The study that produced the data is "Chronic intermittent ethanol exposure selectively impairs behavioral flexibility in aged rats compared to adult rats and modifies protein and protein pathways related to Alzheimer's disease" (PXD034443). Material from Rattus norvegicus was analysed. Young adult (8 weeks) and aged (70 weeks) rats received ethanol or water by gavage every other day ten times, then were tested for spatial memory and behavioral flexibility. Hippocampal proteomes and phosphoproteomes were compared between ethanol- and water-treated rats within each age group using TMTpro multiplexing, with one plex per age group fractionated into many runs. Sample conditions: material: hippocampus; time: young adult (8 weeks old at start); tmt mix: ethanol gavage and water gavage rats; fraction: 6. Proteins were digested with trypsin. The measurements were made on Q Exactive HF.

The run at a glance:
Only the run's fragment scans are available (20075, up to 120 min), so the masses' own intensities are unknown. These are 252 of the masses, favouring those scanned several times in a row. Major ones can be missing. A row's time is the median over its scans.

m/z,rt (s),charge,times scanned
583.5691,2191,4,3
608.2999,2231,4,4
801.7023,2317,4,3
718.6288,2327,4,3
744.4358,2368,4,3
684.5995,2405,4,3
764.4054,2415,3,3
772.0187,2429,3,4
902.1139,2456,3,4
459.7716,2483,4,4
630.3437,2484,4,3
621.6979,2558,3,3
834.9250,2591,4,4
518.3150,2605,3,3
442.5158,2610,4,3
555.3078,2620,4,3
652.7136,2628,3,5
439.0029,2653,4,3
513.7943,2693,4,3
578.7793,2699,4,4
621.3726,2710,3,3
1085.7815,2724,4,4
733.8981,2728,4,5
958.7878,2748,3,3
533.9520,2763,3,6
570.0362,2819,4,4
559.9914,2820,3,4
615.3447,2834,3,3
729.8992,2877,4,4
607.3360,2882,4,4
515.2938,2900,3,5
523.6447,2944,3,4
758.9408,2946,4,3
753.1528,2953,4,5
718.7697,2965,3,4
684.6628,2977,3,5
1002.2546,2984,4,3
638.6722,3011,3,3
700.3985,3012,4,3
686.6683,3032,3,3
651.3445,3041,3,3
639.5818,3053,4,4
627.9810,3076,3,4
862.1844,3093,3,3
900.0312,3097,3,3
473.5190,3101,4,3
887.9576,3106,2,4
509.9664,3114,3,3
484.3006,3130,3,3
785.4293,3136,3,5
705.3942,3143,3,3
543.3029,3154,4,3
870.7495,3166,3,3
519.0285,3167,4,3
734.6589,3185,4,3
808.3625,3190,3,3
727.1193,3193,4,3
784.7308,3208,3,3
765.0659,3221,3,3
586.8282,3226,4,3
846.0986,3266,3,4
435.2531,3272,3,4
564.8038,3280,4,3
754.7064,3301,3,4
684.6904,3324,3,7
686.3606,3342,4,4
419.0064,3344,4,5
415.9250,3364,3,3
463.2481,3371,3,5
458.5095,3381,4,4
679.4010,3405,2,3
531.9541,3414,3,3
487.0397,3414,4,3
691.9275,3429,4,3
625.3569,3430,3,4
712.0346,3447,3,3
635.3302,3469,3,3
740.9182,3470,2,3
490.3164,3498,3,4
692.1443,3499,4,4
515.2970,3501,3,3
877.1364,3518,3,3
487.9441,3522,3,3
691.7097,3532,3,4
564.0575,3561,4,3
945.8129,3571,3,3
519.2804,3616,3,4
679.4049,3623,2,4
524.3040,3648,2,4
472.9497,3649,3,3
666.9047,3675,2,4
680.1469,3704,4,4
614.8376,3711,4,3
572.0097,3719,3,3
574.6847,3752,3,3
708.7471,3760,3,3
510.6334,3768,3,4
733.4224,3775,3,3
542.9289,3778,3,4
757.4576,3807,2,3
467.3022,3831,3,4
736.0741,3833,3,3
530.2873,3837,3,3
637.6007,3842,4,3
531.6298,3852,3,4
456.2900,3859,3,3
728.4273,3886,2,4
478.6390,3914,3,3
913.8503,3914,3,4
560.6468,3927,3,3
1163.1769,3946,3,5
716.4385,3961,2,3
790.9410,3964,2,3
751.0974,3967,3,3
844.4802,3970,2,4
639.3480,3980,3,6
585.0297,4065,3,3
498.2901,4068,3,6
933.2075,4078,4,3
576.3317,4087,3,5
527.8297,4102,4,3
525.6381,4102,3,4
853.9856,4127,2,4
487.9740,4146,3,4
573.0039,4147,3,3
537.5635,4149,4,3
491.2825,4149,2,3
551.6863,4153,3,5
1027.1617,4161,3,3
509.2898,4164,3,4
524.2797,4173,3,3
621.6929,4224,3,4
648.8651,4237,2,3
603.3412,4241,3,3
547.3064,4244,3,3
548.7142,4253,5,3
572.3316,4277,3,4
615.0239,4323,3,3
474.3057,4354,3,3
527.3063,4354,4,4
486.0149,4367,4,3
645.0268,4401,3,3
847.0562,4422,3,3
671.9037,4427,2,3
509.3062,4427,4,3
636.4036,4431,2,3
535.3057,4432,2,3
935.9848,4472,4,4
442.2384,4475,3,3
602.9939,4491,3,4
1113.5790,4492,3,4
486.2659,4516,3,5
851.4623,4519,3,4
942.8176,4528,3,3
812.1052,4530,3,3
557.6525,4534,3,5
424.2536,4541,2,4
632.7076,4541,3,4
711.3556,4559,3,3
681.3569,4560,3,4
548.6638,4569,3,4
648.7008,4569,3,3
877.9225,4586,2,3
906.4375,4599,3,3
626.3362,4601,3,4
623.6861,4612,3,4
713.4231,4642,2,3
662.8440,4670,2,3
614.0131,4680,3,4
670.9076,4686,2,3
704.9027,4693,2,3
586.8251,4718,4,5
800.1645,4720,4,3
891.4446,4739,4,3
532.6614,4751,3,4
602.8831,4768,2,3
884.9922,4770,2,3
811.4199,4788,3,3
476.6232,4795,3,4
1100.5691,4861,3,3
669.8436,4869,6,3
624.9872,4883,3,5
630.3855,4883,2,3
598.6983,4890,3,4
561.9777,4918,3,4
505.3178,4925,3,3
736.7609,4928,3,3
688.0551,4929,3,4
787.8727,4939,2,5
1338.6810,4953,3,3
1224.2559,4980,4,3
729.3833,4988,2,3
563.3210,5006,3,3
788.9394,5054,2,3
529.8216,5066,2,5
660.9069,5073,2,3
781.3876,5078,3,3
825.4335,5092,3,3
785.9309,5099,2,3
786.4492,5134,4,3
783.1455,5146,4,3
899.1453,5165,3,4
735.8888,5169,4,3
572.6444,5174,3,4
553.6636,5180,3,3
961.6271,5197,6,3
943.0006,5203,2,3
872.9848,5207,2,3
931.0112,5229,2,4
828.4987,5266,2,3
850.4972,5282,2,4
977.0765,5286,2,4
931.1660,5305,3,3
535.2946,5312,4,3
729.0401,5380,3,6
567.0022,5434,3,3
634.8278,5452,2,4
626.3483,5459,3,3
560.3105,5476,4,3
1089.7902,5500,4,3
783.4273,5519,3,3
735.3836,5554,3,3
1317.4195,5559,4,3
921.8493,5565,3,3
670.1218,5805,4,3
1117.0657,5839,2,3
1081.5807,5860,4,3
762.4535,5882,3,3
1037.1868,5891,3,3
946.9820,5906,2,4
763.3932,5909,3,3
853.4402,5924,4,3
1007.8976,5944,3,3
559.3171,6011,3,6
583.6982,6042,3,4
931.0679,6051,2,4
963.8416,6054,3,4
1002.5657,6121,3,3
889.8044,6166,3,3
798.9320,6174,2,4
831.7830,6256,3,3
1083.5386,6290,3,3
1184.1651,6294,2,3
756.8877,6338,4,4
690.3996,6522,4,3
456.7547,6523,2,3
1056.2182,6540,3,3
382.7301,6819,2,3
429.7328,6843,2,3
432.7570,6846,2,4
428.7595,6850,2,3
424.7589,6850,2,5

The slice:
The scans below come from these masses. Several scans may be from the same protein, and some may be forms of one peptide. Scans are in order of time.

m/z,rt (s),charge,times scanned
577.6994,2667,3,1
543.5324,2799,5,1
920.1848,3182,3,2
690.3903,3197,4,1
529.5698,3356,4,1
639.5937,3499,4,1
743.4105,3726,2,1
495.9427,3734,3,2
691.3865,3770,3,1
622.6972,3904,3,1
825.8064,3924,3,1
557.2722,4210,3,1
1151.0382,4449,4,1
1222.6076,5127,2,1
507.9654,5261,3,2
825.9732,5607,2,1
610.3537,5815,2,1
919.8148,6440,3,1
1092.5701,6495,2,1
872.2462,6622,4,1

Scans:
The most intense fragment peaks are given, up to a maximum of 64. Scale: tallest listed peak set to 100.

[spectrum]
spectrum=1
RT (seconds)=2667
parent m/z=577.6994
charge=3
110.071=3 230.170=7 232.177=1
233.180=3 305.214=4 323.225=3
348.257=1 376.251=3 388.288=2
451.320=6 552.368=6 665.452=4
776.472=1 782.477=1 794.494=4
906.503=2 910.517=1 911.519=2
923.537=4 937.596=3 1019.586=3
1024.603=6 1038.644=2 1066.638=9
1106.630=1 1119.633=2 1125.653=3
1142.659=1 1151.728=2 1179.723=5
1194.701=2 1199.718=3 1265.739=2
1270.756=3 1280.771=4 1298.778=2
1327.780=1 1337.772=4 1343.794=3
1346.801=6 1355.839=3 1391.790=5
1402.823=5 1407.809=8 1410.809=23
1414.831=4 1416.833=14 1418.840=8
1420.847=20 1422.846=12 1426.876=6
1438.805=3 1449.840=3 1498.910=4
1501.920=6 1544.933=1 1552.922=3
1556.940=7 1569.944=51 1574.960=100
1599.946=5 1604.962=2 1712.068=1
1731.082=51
Peptide matches:
#1 [+304.2071]-AK[+304.2071]EEITK[+304.2071] (0.90)
Protein: Ubiquitin conjugation factor E4 A (Ube4a, Q6P7A2)
Ions assigned: 305.214 cleaved tag; 348.257 a1; 376.251 b1; 451.320 y1; 552.368 y2; 665.452 y3; 794.494 y4; 906.503 y5-17; 923.537 y5; 937.596 b3; 1038.644 a4; 1066.638 b4; 1151.728 a5; 1179.723 b5; 1280.771 b6; 1355.839 y6; 1731.082 precursor

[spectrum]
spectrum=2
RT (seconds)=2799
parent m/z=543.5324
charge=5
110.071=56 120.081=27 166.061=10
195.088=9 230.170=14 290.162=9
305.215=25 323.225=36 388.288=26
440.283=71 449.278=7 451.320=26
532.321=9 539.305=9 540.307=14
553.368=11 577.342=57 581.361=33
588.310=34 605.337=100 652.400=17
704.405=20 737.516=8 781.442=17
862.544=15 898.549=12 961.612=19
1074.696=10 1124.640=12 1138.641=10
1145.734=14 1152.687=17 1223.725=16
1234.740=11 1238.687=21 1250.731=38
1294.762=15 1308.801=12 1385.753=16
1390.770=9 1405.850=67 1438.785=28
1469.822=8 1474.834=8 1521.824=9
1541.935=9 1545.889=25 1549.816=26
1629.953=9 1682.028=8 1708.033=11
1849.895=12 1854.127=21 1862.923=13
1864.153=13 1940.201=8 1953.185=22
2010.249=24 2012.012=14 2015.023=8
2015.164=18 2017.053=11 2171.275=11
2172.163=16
Peptide matches:
#1 [+304.2071]-YHVATK[+304.2071]PYAIVGTK[+304.2071]PR (0.99)
Protein: NADH dehydrogenase [ubiquinone] 1 beta subcomplex subunit 6 (Ndufb6, A6IIR1)
Ions assigned: 110.071 imm H; 305.215 cleaved tag; 440.283 a1; 577.342 a2; 605.337 b2; 704.405 b3; 862.544 y5; 961.612 y6; 1074.696 y7; 1145.734 y8; 1308.801 b6; 1405.850 b7; 2010.249 y13

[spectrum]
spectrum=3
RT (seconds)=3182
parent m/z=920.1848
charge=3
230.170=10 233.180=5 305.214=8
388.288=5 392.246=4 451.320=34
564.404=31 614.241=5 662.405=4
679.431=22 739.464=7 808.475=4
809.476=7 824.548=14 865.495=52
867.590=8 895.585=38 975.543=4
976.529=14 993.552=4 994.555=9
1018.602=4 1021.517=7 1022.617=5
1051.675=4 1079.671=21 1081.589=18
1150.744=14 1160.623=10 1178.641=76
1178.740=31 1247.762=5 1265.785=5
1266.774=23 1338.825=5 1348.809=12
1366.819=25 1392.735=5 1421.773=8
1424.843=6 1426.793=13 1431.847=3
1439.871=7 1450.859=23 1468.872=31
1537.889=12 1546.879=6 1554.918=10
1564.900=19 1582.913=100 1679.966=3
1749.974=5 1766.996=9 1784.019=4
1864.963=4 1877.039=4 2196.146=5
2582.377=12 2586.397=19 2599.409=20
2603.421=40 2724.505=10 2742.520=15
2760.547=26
Peptide matches:
#1 [+304.2071]-SK[+304.2071]APSVSTTNPSQGEDLK[+304.2071] (0.99)
Protein: Neural cell adhesion molecule 1 (Ncam1, A0A8I6ACD2)
Ions assigned: 305.214 cleaved tag; 392.246 b1; 451.320 y1; 564.404 y2; 614.241 internal PSQGED; 662.405 y3-17; 679.431 y3; 808.475 y4; 824.548 b2; 865.495 y5; 867.590 a3; 895.585 b3; 975.543 y6-18; 976.529 y6-17; 993.552 y6; 1051.675 a5; 1079.671 b5; 1150.744 a6; 1178.740 b6; 1247.762 b7-18; 1338.825 a8; 1348.809 b8-18; 1366.819 b8; 1392.735 y10; 1877.039 b13-17

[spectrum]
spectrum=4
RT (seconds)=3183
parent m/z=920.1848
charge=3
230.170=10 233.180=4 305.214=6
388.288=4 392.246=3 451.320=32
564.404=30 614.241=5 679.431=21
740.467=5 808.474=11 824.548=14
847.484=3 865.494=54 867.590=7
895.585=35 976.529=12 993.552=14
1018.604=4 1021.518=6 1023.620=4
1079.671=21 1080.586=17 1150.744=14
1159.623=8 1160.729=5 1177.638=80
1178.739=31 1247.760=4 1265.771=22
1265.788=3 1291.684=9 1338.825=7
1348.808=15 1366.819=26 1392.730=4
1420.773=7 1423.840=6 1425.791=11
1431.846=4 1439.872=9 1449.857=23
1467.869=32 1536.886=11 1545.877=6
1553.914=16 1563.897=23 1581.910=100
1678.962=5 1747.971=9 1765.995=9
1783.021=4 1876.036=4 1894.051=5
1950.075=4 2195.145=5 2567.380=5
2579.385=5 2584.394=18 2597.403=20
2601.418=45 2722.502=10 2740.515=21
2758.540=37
The same precursor as scan 3 and at about the same time. The peaks in common include that scan's b8, y1, y2, y3, y4, y5, y6 and y10.
Peptide matches:
#1 [+304.2071]-SK[+304.2071]APSVSTTNPSQGEDLK[+304.2071] (0.99)
Protein: Neural cell adhesion molecule 1 (Ncam1, A0A8I6ACD2)
Ions assigned: 305.214 cleaved tag; 392.246 b1; 451.320 y1; 564.404 y2; 614.241 internal PSQGED; 679.431 y3; 808.474 y4; 824.548 b2; 847.484 y5-18; 865.494 y5; 867.590 a3; 895.585 b3; 976.529 y6-17; 993.552 y6; 1079.671 b5; 1080.586 y7; 1150.744 a6; 1159.623 y8-18; 1160.729 b6-18; 1177.638 y8; 1178.739 b6; 1247.760 b7-18; 1265.771 b7; 1291.684 y9; 1338.825 a8; 1348.808 b8-18; 1366.819 b8; 1392.730 y10; 1439.872 a9; 1449.857 b9-18; 1467.869 b9; 1553.914 a10; 1563.897 b10-18; 1581.910 b10; 1678.962 b11; 1747.971 b12-18; 1765.995 b12; 1876.036 b13-18; 1894.051 b13; 2195.145 b16; 2758.540 precursor

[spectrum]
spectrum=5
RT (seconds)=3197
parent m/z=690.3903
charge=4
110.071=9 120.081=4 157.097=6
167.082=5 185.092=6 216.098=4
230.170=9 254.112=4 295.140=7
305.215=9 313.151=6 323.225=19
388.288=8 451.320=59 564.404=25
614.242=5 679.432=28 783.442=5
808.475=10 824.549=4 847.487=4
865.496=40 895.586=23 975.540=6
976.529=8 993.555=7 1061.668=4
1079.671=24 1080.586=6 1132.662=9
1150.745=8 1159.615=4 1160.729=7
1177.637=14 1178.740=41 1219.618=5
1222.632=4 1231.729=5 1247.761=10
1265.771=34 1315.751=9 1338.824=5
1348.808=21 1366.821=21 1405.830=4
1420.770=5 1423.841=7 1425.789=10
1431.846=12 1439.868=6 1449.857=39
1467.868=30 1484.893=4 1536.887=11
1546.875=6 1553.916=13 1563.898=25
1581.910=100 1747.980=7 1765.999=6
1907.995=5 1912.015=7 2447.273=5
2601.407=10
The same neutral mass as scan 3, at another charge and at about the same time. Recurring here: that scan's b6, b8, y1, y2, y3, y4, y5 and y6.
Peptide matches:
#1 [+304.2071]-SK[+304.2071]APSVSTTNPSQGEDLK[+304.2071] (0.99)
Protein: Neural cell adhesion molecule 1 (Ncam1, A0A8I6ACD2)
Ions assigned: 157.097 internal PS-28; 167.082 internal PS-18; 185.092 internal PS; 216.098 internal TN; 295.140 internal TNP-18; 305.215 cleaved tag; 313.151 internal TNP; 451.320 y1; 564.404 y2; 614.242 internal PSQGED; 679.432 y3; 808.475 y4; 824.549 b2; 847.487 y5-18; 865.496 y5; 895.586 b3; 975.540 y6-18; 976.529 y6-17; 993.555 y6; 1061.668 b5-18; 1079.671 b5; 1080.586 y7; 1150.745 a6; 1160.729 b6-18; 1177.637 y8; 1178.740 b6; 1247.761 b7-18; 1265.771 b7; 1338.824 a8; 1348.808 b8-18; 1366.821 b8; 1439.868 a9; 1449.857 b9-18; 1467.868 b9; 1553.916 a10; 1563.898 b10-18; 1581.910 b10; 1747.980 b12-18; 1765.999 b12

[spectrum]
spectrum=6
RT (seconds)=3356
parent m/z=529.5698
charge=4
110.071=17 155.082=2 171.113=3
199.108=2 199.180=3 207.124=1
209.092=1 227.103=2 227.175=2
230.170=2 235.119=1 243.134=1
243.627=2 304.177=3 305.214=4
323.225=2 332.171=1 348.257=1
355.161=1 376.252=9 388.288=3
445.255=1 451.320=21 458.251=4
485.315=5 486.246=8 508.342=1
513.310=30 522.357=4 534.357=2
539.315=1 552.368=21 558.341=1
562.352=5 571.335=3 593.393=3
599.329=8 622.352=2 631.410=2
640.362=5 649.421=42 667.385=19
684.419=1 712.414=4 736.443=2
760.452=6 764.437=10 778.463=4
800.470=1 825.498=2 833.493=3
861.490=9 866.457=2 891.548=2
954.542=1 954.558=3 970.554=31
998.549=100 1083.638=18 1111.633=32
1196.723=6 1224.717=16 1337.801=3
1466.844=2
Peptide matches:
#1 [+304.2071]-AHPGPPHIILEPTK[+304.2071] (0.99)
Protein: Macrophage colony-stimulating factor 1 receptor (Csf1r, D4ACA7)
Ions assigned: 110.071 imm H; 155.082 internal PG; 171.113 internal PT-28; 199.108 internal PT; 199.180 internal II-28; 207.124 internal HP-28; 209.092 internal EP-18; 227.103 internal EP; 227.175 internal II; 235.119 internal HP; 243.134 internal LE; 305.214 cleaved tag; 332.171 internal PPH; 348.257 a1; 376.252 b1; 445.255 internal PPHI; 451.320 y1; 485.315 a2; 486.246 internal PGPPH; 513.310 b2; 534.357 y2-18; 552.368 y2; 558.341 internal PPHII; 599.329 internal PGPPHI; 631.410 y3-18; 649.421 y3; 667.385 b4; 736.443 a5; 760.452 y4-18; 764.437 b5; 778.463 y4; 833.493 a6; 861.490 b6; 891.548 y5; 970.554 a7; 998.549 b7; 1083.638 a8; 1111.633 b8; 1196.723 a9; 1224.717 b9; 1337.801 b10; 1466.844 b11

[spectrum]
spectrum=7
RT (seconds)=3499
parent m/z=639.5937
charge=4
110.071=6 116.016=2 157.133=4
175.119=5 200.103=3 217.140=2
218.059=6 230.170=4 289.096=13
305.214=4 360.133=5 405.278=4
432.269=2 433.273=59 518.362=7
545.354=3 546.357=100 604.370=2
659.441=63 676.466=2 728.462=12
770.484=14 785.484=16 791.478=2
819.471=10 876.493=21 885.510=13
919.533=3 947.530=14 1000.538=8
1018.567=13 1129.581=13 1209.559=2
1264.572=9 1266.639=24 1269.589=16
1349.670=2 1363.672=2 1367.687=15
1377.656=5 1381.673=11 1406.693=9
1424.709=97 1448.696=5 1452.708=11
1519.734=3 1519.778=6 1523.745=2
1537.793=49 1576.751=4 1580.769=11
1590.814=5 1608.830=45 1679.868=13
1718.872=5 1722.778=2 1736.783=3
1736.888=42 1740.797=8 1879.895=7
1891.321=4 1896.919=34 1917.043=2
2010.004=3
Peptide matches:
#1 [+304.2071]-QLLC[+57.0215]GAAIGTHEDDK[+304.2071]YR (0.99)
Protein: Inosine-5'-monophosphate dehydrogenase 2 (Impdh2, E9PU28)
Ions assigned: 110.071 imm H; 175.119 y1; 200.103 internal GAA; 218.059 internal C[+57.0215]G; 289.096 internal C[+57.0215]GA; 305.214 cleaved tag; 360.133 internal C[+57.0215]GAA; 405.278 a1; 433.273 b1; 518.362 a2; 546.357 b2; 659.441 b3; 770.484 y3; 791.478 a4; 819.471 b4; 876.493 b5; 885.510 y4; 919.533 a6; 947.530 b6; 1000.538 y5; 1018.567 b7; 1129.581 y6; 1266.639 y7; 1349.670 y8-18; 1367.687 y8; 1406.693 y9-18; 1424.709 y9; 1519.778 y10-18; 1537.793 y10; 1590.814 y11-18; 1608.830 y11; 1679.868 y12; 1718.872 y13-18; 1736.888 y13; 1879.895 y14-17; 1896.919 y14; 2010.004 y15

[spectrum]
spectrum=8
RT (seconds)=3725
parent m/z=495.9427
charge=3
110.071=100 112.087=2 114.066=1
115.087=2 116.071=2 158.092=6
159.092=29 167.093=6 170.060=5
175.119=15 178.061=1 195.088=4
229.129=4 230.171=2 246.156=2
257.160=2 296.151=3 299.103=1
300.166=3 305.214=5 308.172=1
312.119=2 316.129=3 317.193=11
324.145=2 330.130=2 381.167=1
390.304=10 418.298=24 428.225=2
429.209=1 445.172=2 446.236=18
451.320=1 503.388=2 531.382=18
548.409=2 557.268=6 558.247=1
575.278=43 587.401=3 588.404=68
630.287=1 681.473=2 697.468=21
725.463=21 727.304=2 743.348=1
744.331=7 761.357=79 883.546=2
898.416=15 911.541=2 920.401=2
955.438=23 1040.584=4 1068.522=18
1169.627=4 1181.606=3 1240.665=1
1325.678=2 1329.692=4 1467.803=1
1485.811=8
Peptide matches:
#1 [+304.2071]-LLGHWEEAAR (0.99)
Protein: Hsc70-interacting protein (St13, A0A8I6A6M6)
Ions assigned: 110.071 imm H; 112.087 imm R-17; 158.092 y1-17; 159.092 imm W; 167.093 internal GH-28; 175.119 y1; 195.088 internal GH; 229.129 y2-17; 246.156 y2; 296.151 internal HW-28; 300.166 y3-17; 305.214 cleaved tag; 308.172 internal LGH; 312.119 internal EEA-18; 316.129 internal WE; 317.193 y3; 324.145 internal HW; 330.130 internal EEA; 381.167 internal GHW; 390.304 a1; 418.298 b1; 428.225 y4-18; 429.209 y4-17; 445.172 internal WEE; 446.236 y4; 503.388 a2; 531.382 b2; 557.268 y5-18; 558.247 y5-17; 575.278 y5; 588.404 b3; 697.468 a4; 725.463 b4; 743.348 y6-18; 744.331 y6-17; 761.357 y6; 883.546 a5; 898.416 y7; 911.541 b5; 955.438 y8; 1040.584 b6; 1068.522 y9; 1169.627 b7; 1240.665 b8; 1485.811 precursor

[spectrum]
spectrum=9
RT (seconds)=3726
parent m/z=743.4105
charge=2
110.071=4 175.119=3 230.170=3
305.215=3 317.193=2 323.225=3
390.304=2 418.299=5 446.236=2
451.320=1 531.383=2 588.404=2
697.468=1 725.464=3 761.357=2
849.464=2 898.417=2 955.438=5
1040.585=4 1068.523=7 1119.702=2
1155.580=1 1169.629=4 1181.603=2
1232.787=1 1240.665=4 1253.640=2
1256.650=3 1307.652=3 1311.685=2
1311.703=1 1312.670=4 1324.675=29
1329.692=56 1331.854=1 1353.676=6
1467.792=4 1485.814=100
The same neutral mass as scan 8, in a different charge state and at about the same time. Shared peaks include that scan's b8, y1, y3, y4, y6, y7, y8 and y9.
Peptide matches:
#1 [+304.2071]-LLGHWEEAAR (0.99)
Protein: Hsc70-interacting protein (St13, A0A8I6A6M6)
Ions assigned: 110.071 imm H; 175.119 y1; 305.215 cleaved tag; 317.193 y3; 390.304 a1; 418.299 b1; 446.236 y4; 531.383 b2; 588.404 b3; 697.468 a4; 725.464 b4; 761.357 y6; 898.417 y7; 955.438 y8; 1040.585 b6; 1068.523 y9; 1169.629 b7; 1240.665 b8; 1311.703 b9; 1485.814 precursor

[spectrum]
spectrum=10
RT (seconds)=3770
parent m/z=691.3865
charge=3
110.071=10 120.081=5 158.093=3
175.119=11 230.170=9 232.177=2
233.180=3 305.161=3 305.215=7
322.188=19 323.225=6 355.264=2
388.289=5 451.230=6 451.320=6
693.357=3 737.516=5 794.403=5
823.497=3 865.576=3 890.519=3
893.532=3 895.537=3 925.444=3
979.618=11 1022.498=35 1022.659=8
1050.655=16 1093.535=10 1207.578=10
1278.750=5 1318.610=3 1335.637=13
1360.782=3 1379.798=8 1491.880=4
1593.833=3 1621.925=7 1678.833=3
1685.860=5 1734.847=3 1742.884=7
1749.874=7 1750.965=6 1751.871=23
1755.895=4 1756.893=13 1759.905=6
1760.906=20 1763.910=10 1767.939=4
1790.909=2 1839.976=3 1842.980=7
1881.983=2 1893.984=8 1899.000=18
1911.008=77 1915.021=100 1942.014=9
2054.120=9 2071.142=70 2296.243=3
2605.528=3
Peptide matches:
#1 [+304.2071]-K[+304.2071]QNAPMTLEEFR (0.99)
Protein: Golgi brefeldin A resistant guanine nucleotide exchange factor 1 (Gbf1, F1M8X9)
Ions assigned: 120.081 imm F; 158.093 y1-17; 175.119 y1; 305.161 y2-17; 305.215 cleaved tag; 322.188 y2; 451.230 y3; 693.357 y5; 737.516 b1; 794.403 y6; 865.576 b2; 925.444 y7; 979.618 b3; 1022.498 y8; 1022.659 a4; 1050.655 b4; 1093.535 y9; 1207.578 y10; 1278.750 b6; 1318.610 y11-17; 1335.637 y11; 1379.798 b7; 1621.925 b9; 1750.965 b10

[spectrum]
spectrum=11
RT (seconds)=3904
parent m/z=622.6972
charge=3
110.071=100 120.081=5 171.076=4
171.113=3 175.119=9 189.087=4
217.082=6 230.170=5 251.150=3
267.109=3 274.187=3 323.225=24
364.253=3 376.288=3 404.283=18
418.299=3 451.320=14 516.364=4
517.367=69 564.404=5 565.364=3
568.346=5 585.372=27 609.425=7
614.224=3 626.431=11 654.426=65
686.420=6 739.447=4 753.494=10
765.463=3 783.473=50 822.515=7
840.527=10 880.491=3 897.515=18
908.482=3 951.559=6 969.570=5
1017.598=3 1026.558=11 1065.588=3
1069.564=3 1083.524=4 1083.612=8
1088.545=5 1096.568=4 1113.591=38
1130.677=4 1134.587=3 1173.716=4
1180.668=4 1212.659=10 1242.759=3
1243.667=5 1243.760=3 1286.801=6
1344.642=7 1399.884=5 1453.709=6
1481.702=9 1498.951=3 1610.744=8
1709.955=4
Peptide matches:
#1 [+304.2071]-VLHVSENPTPLTVR (0.99)
Protein: Leucine rich repeat containing 47 (Lrrc47, F1LT49)
Ions assigned: 110.071 imm H; 175.119 y1; 189.087 internal SE-28; 217.082 internal SE; 251.150 internal LH; 274.187 y2; 376.288 a1; 404.283 b1; 517.367 b2; 568.346 y5-17; 585.372 y5; 626.431 a3; 654.426 b3; 686.420 y6; 753.494 b4; 765.463 y7-18; 783.473 y7; 822.515 b5-18; 840.527 b5; 880.491 y8-17; 897.515 y8; 951.559 b6-18; 969.570 b6; 1026.558 y9; 1083.612 b7; 1096.568 y10-17; 1113.591 y10; 1180.668 b8; 1212.659 y11

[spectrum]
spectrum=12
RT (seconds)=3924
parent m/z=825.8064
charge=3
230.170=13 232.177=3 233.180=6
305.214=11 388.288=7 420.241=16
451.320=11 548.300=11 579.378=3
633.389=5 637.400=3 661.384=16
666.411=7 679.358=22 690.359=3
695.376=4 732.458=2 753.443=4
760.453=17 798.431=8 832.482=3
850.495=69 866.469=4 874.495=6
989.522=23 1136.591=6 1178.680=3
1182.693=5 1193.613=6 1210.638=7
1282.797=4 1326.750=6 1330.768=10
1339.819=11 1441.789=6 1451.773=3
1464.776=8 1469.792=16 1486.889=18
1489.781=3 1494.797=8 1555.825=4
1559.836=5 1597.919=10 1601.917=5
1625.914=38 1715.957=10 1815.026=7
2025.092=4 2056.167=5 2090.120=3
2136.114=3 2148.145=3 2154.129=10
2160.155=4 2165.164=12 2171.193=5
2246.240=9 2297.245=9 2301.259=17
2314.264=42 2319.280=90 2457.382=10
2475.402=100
Peptide matches:
#1 [+304.2071]-DQLVNDFGK[+304.2071]PSSQK[+304.2071] (0.99)
Protein: Diacylglycerol kinase (Dgkh, D3ZSZ6)
Ions assigned: 305.214 cleaved tag; 420.241 b1; 451.320 y1; 548.300 b2; 579.378 y2; 633.389 a3; 637.400 internal FGK[+304.2071]; 661.384 b3; 666.411 y3; 732.458 a4; 753.443 y4; 760.453 b4; 832.482 y5-18; 850.495 y5; 874.495 b5; 989.522 b6; 1136.591 b7; 1193.613 b8; 1282.797 y6; 1339.819 y7; 1486.889 y8; 1597.919 a9; 1601.917 y9; 1625.914 b9; 1715.957 y10; 1815.026 y11; 2025.092 b13; 2056.167 y13; 2475.402 precursor

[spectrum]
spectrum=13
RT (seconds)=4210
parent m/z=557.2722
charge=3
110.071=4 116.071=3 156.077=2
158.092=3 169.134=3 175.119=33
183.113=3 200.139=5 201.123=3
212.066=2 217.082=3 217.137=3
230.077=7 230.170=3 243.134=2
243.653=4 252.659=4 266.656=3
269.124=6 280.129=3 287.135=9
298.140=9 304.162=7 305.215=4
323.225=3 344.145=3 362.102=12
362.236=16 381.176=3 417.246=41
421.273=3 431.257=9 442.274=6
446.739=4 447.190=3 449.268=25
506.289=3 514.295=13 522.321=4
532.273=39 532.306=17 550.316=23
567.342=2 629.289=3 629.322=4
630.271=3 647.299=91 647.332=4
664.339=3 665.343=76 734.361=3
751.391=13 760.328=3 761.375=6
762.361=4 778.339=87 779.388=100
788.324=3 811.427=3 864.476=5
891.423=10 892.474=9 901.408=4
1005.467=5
Peptide matches:
#1 [+304.2071]-GSTDNLMDDIER (0.99)
Protein: T-complex protein 1 subunit theta (Cct8, D4ACB8)
Ions assigned: 158.092 y1-17; 175.119 y1; 217.082 internal TD; 230.077 internal DN; 243.134 internal IE; 287.135 y2-17; 304.162 y2; 305.215 cleaved tag; 344.145 internal DDI; 362.102 internal MDD; 362.236 b1; 417.246 y3; 421.273 a2; 431.257 b2-18; 449.268 b2; 522.321 a3; 532.273 y4; 532.306 b3-18; 550.316 b3; 629.289 y5-18; 630.271 y5-17; 647.299 y5; 647.332 b4-18; 665.343 b4; 751.391 a5; 760.328 y6-18; 761.375 b5-18; 762.361 b5-17; 778.339 y6; 779.388 b5; 864.476 a6; 891.423 y7; 892.474 b6; 1005.467 y8

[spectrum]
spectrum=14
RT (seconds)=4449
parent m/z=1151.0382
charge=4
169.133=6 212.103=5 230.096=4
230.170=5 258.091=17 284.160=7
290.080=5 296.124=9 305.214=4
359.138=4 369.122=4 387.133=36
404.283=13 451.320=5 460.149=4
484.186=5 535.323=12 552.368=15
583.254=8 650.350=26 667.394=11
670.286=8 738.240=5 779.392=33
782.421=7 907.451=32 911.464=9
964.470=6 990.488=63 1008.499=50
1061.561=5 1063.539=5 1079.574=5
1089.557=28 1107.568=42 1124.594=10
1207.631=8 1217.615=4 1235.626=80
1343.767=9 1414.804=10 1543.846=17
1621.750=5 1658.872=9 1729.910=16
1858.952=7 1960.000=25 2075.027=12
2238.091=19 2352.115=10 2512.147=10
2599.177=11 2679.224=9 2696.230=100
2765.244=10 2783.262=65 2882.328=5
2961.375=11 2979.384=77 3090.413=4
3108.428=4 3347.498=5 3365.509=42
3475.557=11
Peptide matches:
#1 [+304.2071]-VMDEQTVQPC[+57.0215]EPVSPSC[+57.0215]DYDTEADEAK[+304.2071]EDDTK[+304.2071] (0.99)
Protein: Diacylglycerol kinase (Dgkh, D3ZSZ6)
Ions assigned: 230.096 internal PC[+57.0215]-28; 258.091 internal PC[+57.0215]; 284.160 internal PVS; 290.080 internal C[+57.0215]E; 305.214 cleaved tag; 369.122 internal PC[+57.0215]E-18; 387.133 internal PC[+57.0215]E; 404.283 b1; 451.320 y1; 460.149 internal PSC[+57.0215]D; 484.186 internal PC[+57.0215]EP; 535.323 b2; 552.368 y2; 583.254 internal PC[+57.0215]EPV; 650.350 b3; 667.394 y3; 670.286 internal PC[+57.0215]EPVS; 738.240 internal PSC[+57.0215]DYD; 779.392 b4; 782.421 y4; 907.451 b5; 911.464 y5; 990.488 b6-18; 1008.499 b6; 1079.574 a7; 1089.557 b7-18; 1107.568 b7; 1207.631 a8; 1217.615 b8-18; 1235.626 b8; 1343.767 y6; 1414.804 y7; 1543.846 y8; 1621.750 b11; 1658.872 y9; 1729.910 y10; 1858.952 y11; 1960.000 y12; 2075.027 y13; 2238.091 y14; 2679.224 y18-18

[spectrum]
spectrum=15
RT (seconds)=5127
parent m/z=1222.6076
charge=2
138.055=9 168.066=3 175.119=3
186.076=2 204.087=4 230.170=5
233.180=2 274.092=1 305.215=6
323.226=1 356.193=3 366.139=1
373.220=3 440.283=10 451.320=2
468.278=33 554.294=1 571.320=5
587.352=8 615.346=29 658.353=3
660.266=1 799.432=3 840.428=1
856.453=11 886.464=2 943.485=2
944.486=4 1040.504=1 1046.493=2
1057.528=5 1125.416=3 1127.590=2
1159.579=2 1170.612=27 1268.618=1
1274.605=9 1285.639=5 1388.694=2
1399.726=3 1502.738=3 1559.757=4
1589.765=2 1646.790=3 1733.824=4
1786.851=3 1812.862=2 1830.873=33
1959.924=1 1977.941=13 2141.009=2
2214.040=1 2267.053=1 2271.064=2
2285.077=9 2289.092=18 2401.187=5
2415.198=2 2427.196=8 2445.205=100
Peptide matches:
#1 [+304.2071]-YFPSSC[+57.0215]LDLNSPTSPTPTR (0.99)
Protein: Cyclin-dependent kinase-like 5 (Cdkl5, A0ABK0LP10)
Ions assigned: 175.119 y1; 305.215 cleaved tag; 356.193 y3-17; 373.220 y3; 440.283 a1; 468.278 b1; 554.294 y5-17; 571.320 y5; 587.352 a2; 615.346 b2; 658.353 y6; 660.266 internal PSSC[+57.0215]LD; 799.432 b4; 856.453 y8; 886.464 b5; 943.485 y9; 1040.504 y10-17; 1046.493 b6; 1057.528 y10; 1159.579 b7; 1170.612 y11; 1268.618 y12-17; 1274.605 b8; 1285.639 y12; 1786.851 b13; 1959.924 y18-17

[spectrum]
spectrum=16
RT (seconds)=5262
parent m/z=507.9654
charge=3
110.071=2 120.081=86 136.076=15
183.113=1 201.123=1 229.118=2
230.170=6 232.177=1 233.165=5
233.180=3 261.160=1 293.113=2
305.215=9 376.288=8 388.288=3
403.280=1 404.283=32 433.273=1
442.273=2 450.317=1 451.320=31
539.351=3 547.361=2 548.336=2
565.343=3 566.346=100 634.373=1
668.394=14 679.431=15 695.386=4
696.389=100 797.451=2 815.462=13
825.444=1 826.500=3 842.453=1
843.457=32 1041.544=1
Peptide matches:
#1 [+304.2071]-VYEFLDK[+304.2071] (0.99)
Protein: 26S proteasome non-ATPase regulatory subunit 3 (Psmd3, A6HIT6)
Ions assigned: 120.081 imm F; 136.076 imm Y; 201.123 internal LD-28; 229.118 internal LD; 233.165 internal FL-28; 261.160 internal FL; 293.113 internal YE; 305.215 cleaved tag; 376.288 a1; 404.283 b1; 451.320 y1; 539.351 a2; 548.336 y2-18; 566.346 y2; 668.394 a3; 679.431 y3; 696.389 b3; 815.462 a4; 825.444 b4-18; 826.500 y4; 843.457 b4

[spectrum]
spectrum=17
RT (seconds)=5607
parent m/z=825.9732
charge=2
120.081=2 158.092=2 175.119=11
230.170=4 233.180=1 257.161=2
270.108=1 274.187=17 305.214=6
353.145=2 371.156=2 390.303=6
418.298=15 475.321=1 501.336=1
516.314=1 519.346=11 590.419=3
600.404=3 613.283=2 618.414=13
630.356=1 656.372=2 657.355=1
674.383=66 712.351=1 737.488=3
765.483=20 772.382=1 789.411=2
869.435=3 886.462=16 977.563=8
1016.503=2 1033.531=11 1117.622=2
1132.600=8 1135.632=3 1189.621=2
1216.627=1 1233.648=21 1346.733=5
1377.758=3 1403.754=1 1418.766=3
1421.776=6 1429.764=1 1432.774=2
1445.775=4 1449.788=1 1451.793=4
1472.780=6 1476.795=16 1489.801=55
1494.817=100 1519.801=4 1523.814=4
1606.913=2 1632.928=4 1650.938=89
Peptide matches:
#1 [+304.2071]-LTVFPDGTLEVR (0.99)
Protein: Leucine rich repeat neuronal 6A, isoform CRA_a (Lingo1, A6J4R0)
Ions assigned: 120.081 imm F; 158.092 y1-17; 175.119 y1; 257.161 y2-17; 270.108 internal PDG; 274.187 y2; 305.214 cleaved tag; 371.156 internal PDGT; 390.303 a1; 418.298 b1; 501.336 b2-18; 516.314 y4; 519.346 b2; 590.419 a3; 600.404 b3-18; 613.283 internal PDGTLE; 618.414 b3; 656.372 y6-18; 657.355 y6-17; 674.383 y6; 737.488 a4; 765.483 b4; 772.382 y7-17; 789.411 y7; 869.435 y8-17; 886.462 y8; 977.563 b6; 1016.503 y9-17; 1033.531 y9; 1117.622 b8-18; 1132.600 y10; 1135.632 b8; 1216.627 y11-17; 1233.648 y11; 1377.758 b10; 1650.938 precursor

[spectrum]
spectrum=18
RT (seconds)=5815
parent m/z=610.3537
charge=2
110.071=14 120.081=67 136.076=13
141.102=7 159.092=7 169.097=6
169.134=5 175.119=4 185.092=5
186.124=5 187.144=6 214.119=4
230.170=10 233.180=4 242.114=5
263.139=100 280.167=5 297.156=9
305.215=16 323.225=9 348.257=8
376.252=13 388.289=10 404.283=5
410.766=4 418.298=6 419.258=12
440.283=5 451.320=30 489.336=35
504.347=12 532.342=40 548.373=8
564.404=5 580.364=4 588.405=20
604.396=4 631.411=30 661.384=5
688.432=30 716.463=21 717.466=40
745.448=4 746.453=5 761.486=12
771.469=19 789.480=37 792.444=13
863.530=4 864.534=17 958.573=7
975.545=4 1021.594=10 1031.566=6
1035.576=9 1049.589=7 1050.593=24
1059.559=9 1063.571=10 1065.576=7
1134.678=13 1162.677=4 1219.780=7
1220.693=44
Peptide matches: unidentified

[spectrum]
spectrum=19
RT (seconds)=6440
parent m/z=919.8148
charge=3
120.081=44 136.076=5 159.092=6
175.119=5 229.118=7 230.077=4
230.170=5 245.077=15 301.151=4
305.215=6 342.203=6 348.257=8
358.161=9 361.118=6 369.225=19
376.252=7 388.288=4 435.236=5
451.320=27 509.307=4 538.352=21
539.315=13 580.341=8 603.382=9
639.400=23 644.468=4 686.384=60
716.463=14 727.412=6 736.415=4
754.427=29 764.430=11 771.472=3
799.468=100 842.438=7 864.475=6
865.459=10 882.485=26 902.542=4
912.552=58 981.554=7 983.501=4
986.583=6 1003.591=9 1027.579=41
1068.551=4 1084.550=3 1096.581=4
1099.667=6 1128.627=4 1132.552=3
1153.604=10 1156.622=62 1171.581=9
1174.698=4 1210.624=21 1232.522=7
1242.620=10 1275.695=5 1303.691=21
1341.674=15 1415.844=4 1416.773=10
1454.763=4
Peptide matches:
#1 [+304.2071]-AYFILDEFLMGGDVQDTSK[+304.2071] (0.99)
Protein: Adaptor related protein complex 1 subunit sigma 1 (Ap1s1, A0ABK0LEE5)
Ions assigned: 120.081 imm F; 136.076 imm Y; 229.118 internal LD; 230.077 internal GGD; 245.077 internal DE; 305.215 cleaved tag; 342.203 internal ILD; 348.257 a1; 358.161 internal LDE; 361.118 internal MGGD; 376.252 b1; 451.320 y1; 538.352 y2; 539.315 b2; 639.400 y3; 686.384 b3; 736.415 y4-18; 754.427 y4; 771.472 a4; 799.468 b4; 864.475 y5-18; 865.459 y5-17; 882.485 y5; 912.552 b5; 981.554 y6; 1027.579 b6; 1096.581 y7; 1128.627 a7; 1153.604 y8; 1156.622 b7; 1210.624 y9; 1275.695 a8; 1303.691 b8; 1341.674 y10; 1416.773 b9
Probably mixed in: [+304.2071]-GFAFDC[+57.0215]DDVNFTTDNLC[+57.0215]FVGLM[+15.9949]SMIDPPR, charge 4, m/z 919.42; its peaks: 175.119 y1; 369.225 y3; 509.307 b2; 580.341 b3; 727.412 b4; 842.438 b5; 1132.552 y10; 1232.522 b8

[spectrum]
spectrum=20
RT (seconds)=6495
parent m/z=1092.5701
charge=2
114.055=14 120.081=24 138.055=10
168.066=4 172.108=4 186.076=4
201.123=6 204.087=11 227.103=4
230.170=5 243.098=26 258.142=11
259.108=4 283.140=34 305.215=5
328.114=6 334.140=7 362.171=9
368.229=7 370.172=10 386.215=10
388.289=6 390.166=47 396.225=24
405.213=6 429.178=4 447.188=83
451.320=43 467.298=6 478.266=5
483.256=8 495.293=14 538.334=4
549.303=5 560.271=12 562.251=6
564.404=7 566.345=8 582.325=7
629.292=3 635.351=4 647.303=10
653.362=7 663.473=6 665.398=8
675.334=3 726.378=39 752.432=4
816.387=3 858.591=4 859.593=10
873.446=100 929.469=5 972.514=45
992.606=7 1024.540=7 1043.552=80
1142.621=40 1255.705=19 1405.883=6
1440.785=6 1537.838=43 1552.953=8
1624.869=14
Peptide matches:
#1 [+42.0106]-AEFGISPGQLVAVFC[+57.0215]DK[+304.2071] (0.99)
Protein: Anamorsin (Ciapin1, Q5XID1)
Ions assigned: 114.055 b1; 120.081 imm F; 201.123 internal IS; 243.098 b2; 258.142 internal GIS; 283.140 internal PGQ; 305.215 cleaved tag; 334.140 internal EFG; 362.171 a3; 370.172 internal SPGQ; 390.166 b3; 396.225 internal PGQL; 405.213 internal FGIS; 429.178 b4-18; 447.188 b4; 451.320 y1; 495.293 internal PGQLV; 560.271 b5; 566.345 y2; 629.292 b6-18; 647.303 b6; 726.378 y3; 873.446 y4; 972.514 y5; 1043.552 y6; 1142.621 y7; 1255.705 y8; 1440.785 y10; 1537.838 y11; 1624.869 y12

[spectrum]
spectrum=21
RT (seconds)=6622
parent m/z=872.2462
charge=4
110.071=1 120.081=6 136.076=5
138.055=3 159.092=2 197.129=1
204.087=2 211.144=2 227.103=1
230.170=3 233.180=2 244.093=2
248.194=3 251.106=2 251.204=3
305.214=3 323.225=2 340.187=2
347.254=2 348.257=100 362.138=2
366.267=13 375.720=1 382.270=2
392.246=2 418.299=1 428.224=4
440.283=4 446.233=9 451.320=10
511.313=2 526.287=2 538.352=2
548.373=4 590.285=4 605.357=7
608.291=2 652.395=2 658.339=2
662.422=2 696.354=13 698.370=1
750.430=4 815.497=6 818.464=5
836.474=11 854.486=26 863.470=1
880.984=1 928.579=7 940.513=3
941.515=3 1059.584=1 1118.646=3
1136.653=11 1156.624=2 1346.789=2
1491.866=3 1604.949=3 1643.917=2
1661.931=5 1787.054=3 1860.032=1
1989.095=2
Peptide matches:
#1 [+304.2071]-AASAPLLPEVEAYLQLLMVIFLM[+15.9949]NSK[+304.2071] (0.85)
#2 none of these (0.15)
Protein: 26S proteasome non-ATPase regulatory subunit 3 (Psmd3, A6HIT6)
Ions assigned: 120.081 imm F; 136.076 imm Y; 211.144 internal PL; 227.103 internal PE; 305.214 cleaved tag; 340.187 internal LPE; 348.257 a1; 451.320 y1; 538.352 y2; 605.357 b4; 652.395 y3; 815.497 b6; 928.579 b7; 1059.584 y6

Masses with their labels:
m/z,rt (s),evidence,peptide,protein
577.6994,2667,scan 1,[+304.2071]-AK[+304.2071]EEITK[+304.2071],Ube4a
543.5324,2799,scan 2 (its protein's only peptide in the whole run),[+304.2071]-YHVATK[+304.2071]PYAIVGTK[+304.2071]PR,Ndufb6 (rests on one peptide)
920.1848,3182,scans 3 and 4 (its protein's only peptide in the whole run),[+304.2071]-SK[+304.2071]APSVSTTNPSQGEDLK[+304.2071],Ncam1 (rests on one peptide)
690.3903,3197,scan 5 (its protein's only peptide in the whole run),[+304.2071]-SK[+304.2071]APSVSTTNPSQGEDLK[+304.2071],Ncam1 (rests on one peptide)
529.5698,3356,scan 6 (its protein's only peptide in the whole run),[+304.2071]-AHPGPPHIILEPTK[+304.2071],Csf1r (rests on one peptide)
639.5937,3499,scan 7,[+304.2071]-QLLC[+57.0215]GAAIGTHEDDK[+304.2071]YR,Impdh2
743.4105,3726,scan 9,[+304.2071]-LLGHWEEAAR,St13
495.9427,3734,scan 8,[+304.2071]-LLGHWEEAAR,St13
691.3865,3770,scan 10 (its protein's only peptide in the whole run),[+304.2071]-K[+304.2071]QNAPMTLEEFR,Gbf1 (rests on one peptide)
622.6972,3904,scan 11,[+304.2071]-VLHVSENPTPLTVR,Lrrc47
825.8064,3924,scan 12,[+304.2071]-DQLVNDFGK[+304.2071]PSSQK[+304.2071],Dgkh
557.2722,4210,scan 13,[+304.2071]-GSTDNLMDDIER,Cct8
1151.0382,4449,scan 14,[+304.2071]-VMDEQTVQPC[+57.0215]EPVSPSC[+57.0215]DYDTEADEAK[+304.2071]EDDTK[+304.2071],Dgkh
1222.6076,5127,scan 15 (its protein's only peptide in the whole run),[+304.2071]-YFPSSC[+57.0215]LDLNSPTSPTPTR,Cdkl5 (rests on one peptide)
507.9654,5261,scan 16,[+304.2071]-VYEFLDK[+304.2071],Psmd3
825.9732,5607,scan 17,[+304.2071]-LTVFPDGTLEVR,Lingo1
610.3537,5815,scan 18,not assigned,-
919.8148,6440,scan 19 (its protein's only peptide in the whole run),[+304.2071]-AYFILDEFLMGGDVQDTSK[+304.2071],Ap1s1 (rests on one peptide)
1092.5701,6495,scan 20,[+42.0106]-AEFGISPGQLVAVFC[+57.0215]DK[+304.2071],Ciapin1
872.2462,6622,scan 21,[+304.2071]-AASAPLLPEVEAYLQLLMVIFLM[+15.9949]NSK[+304.2071],Psmd3

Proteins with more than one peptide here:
- Scans 12 and 14: 2 peptides of Diacylglycerol kinase (Dgkh, D3ZSZ6). These scans cover residues 787-800 and 828-859 of its 1404 residues.
- Scans 16 and 21: 2 peptides of 26S proteasome non-ATPase regulatory subunit 3 (Psmd3, A6HIT6). These scans cover residues 150-175 and 213-219 of its 530 residues.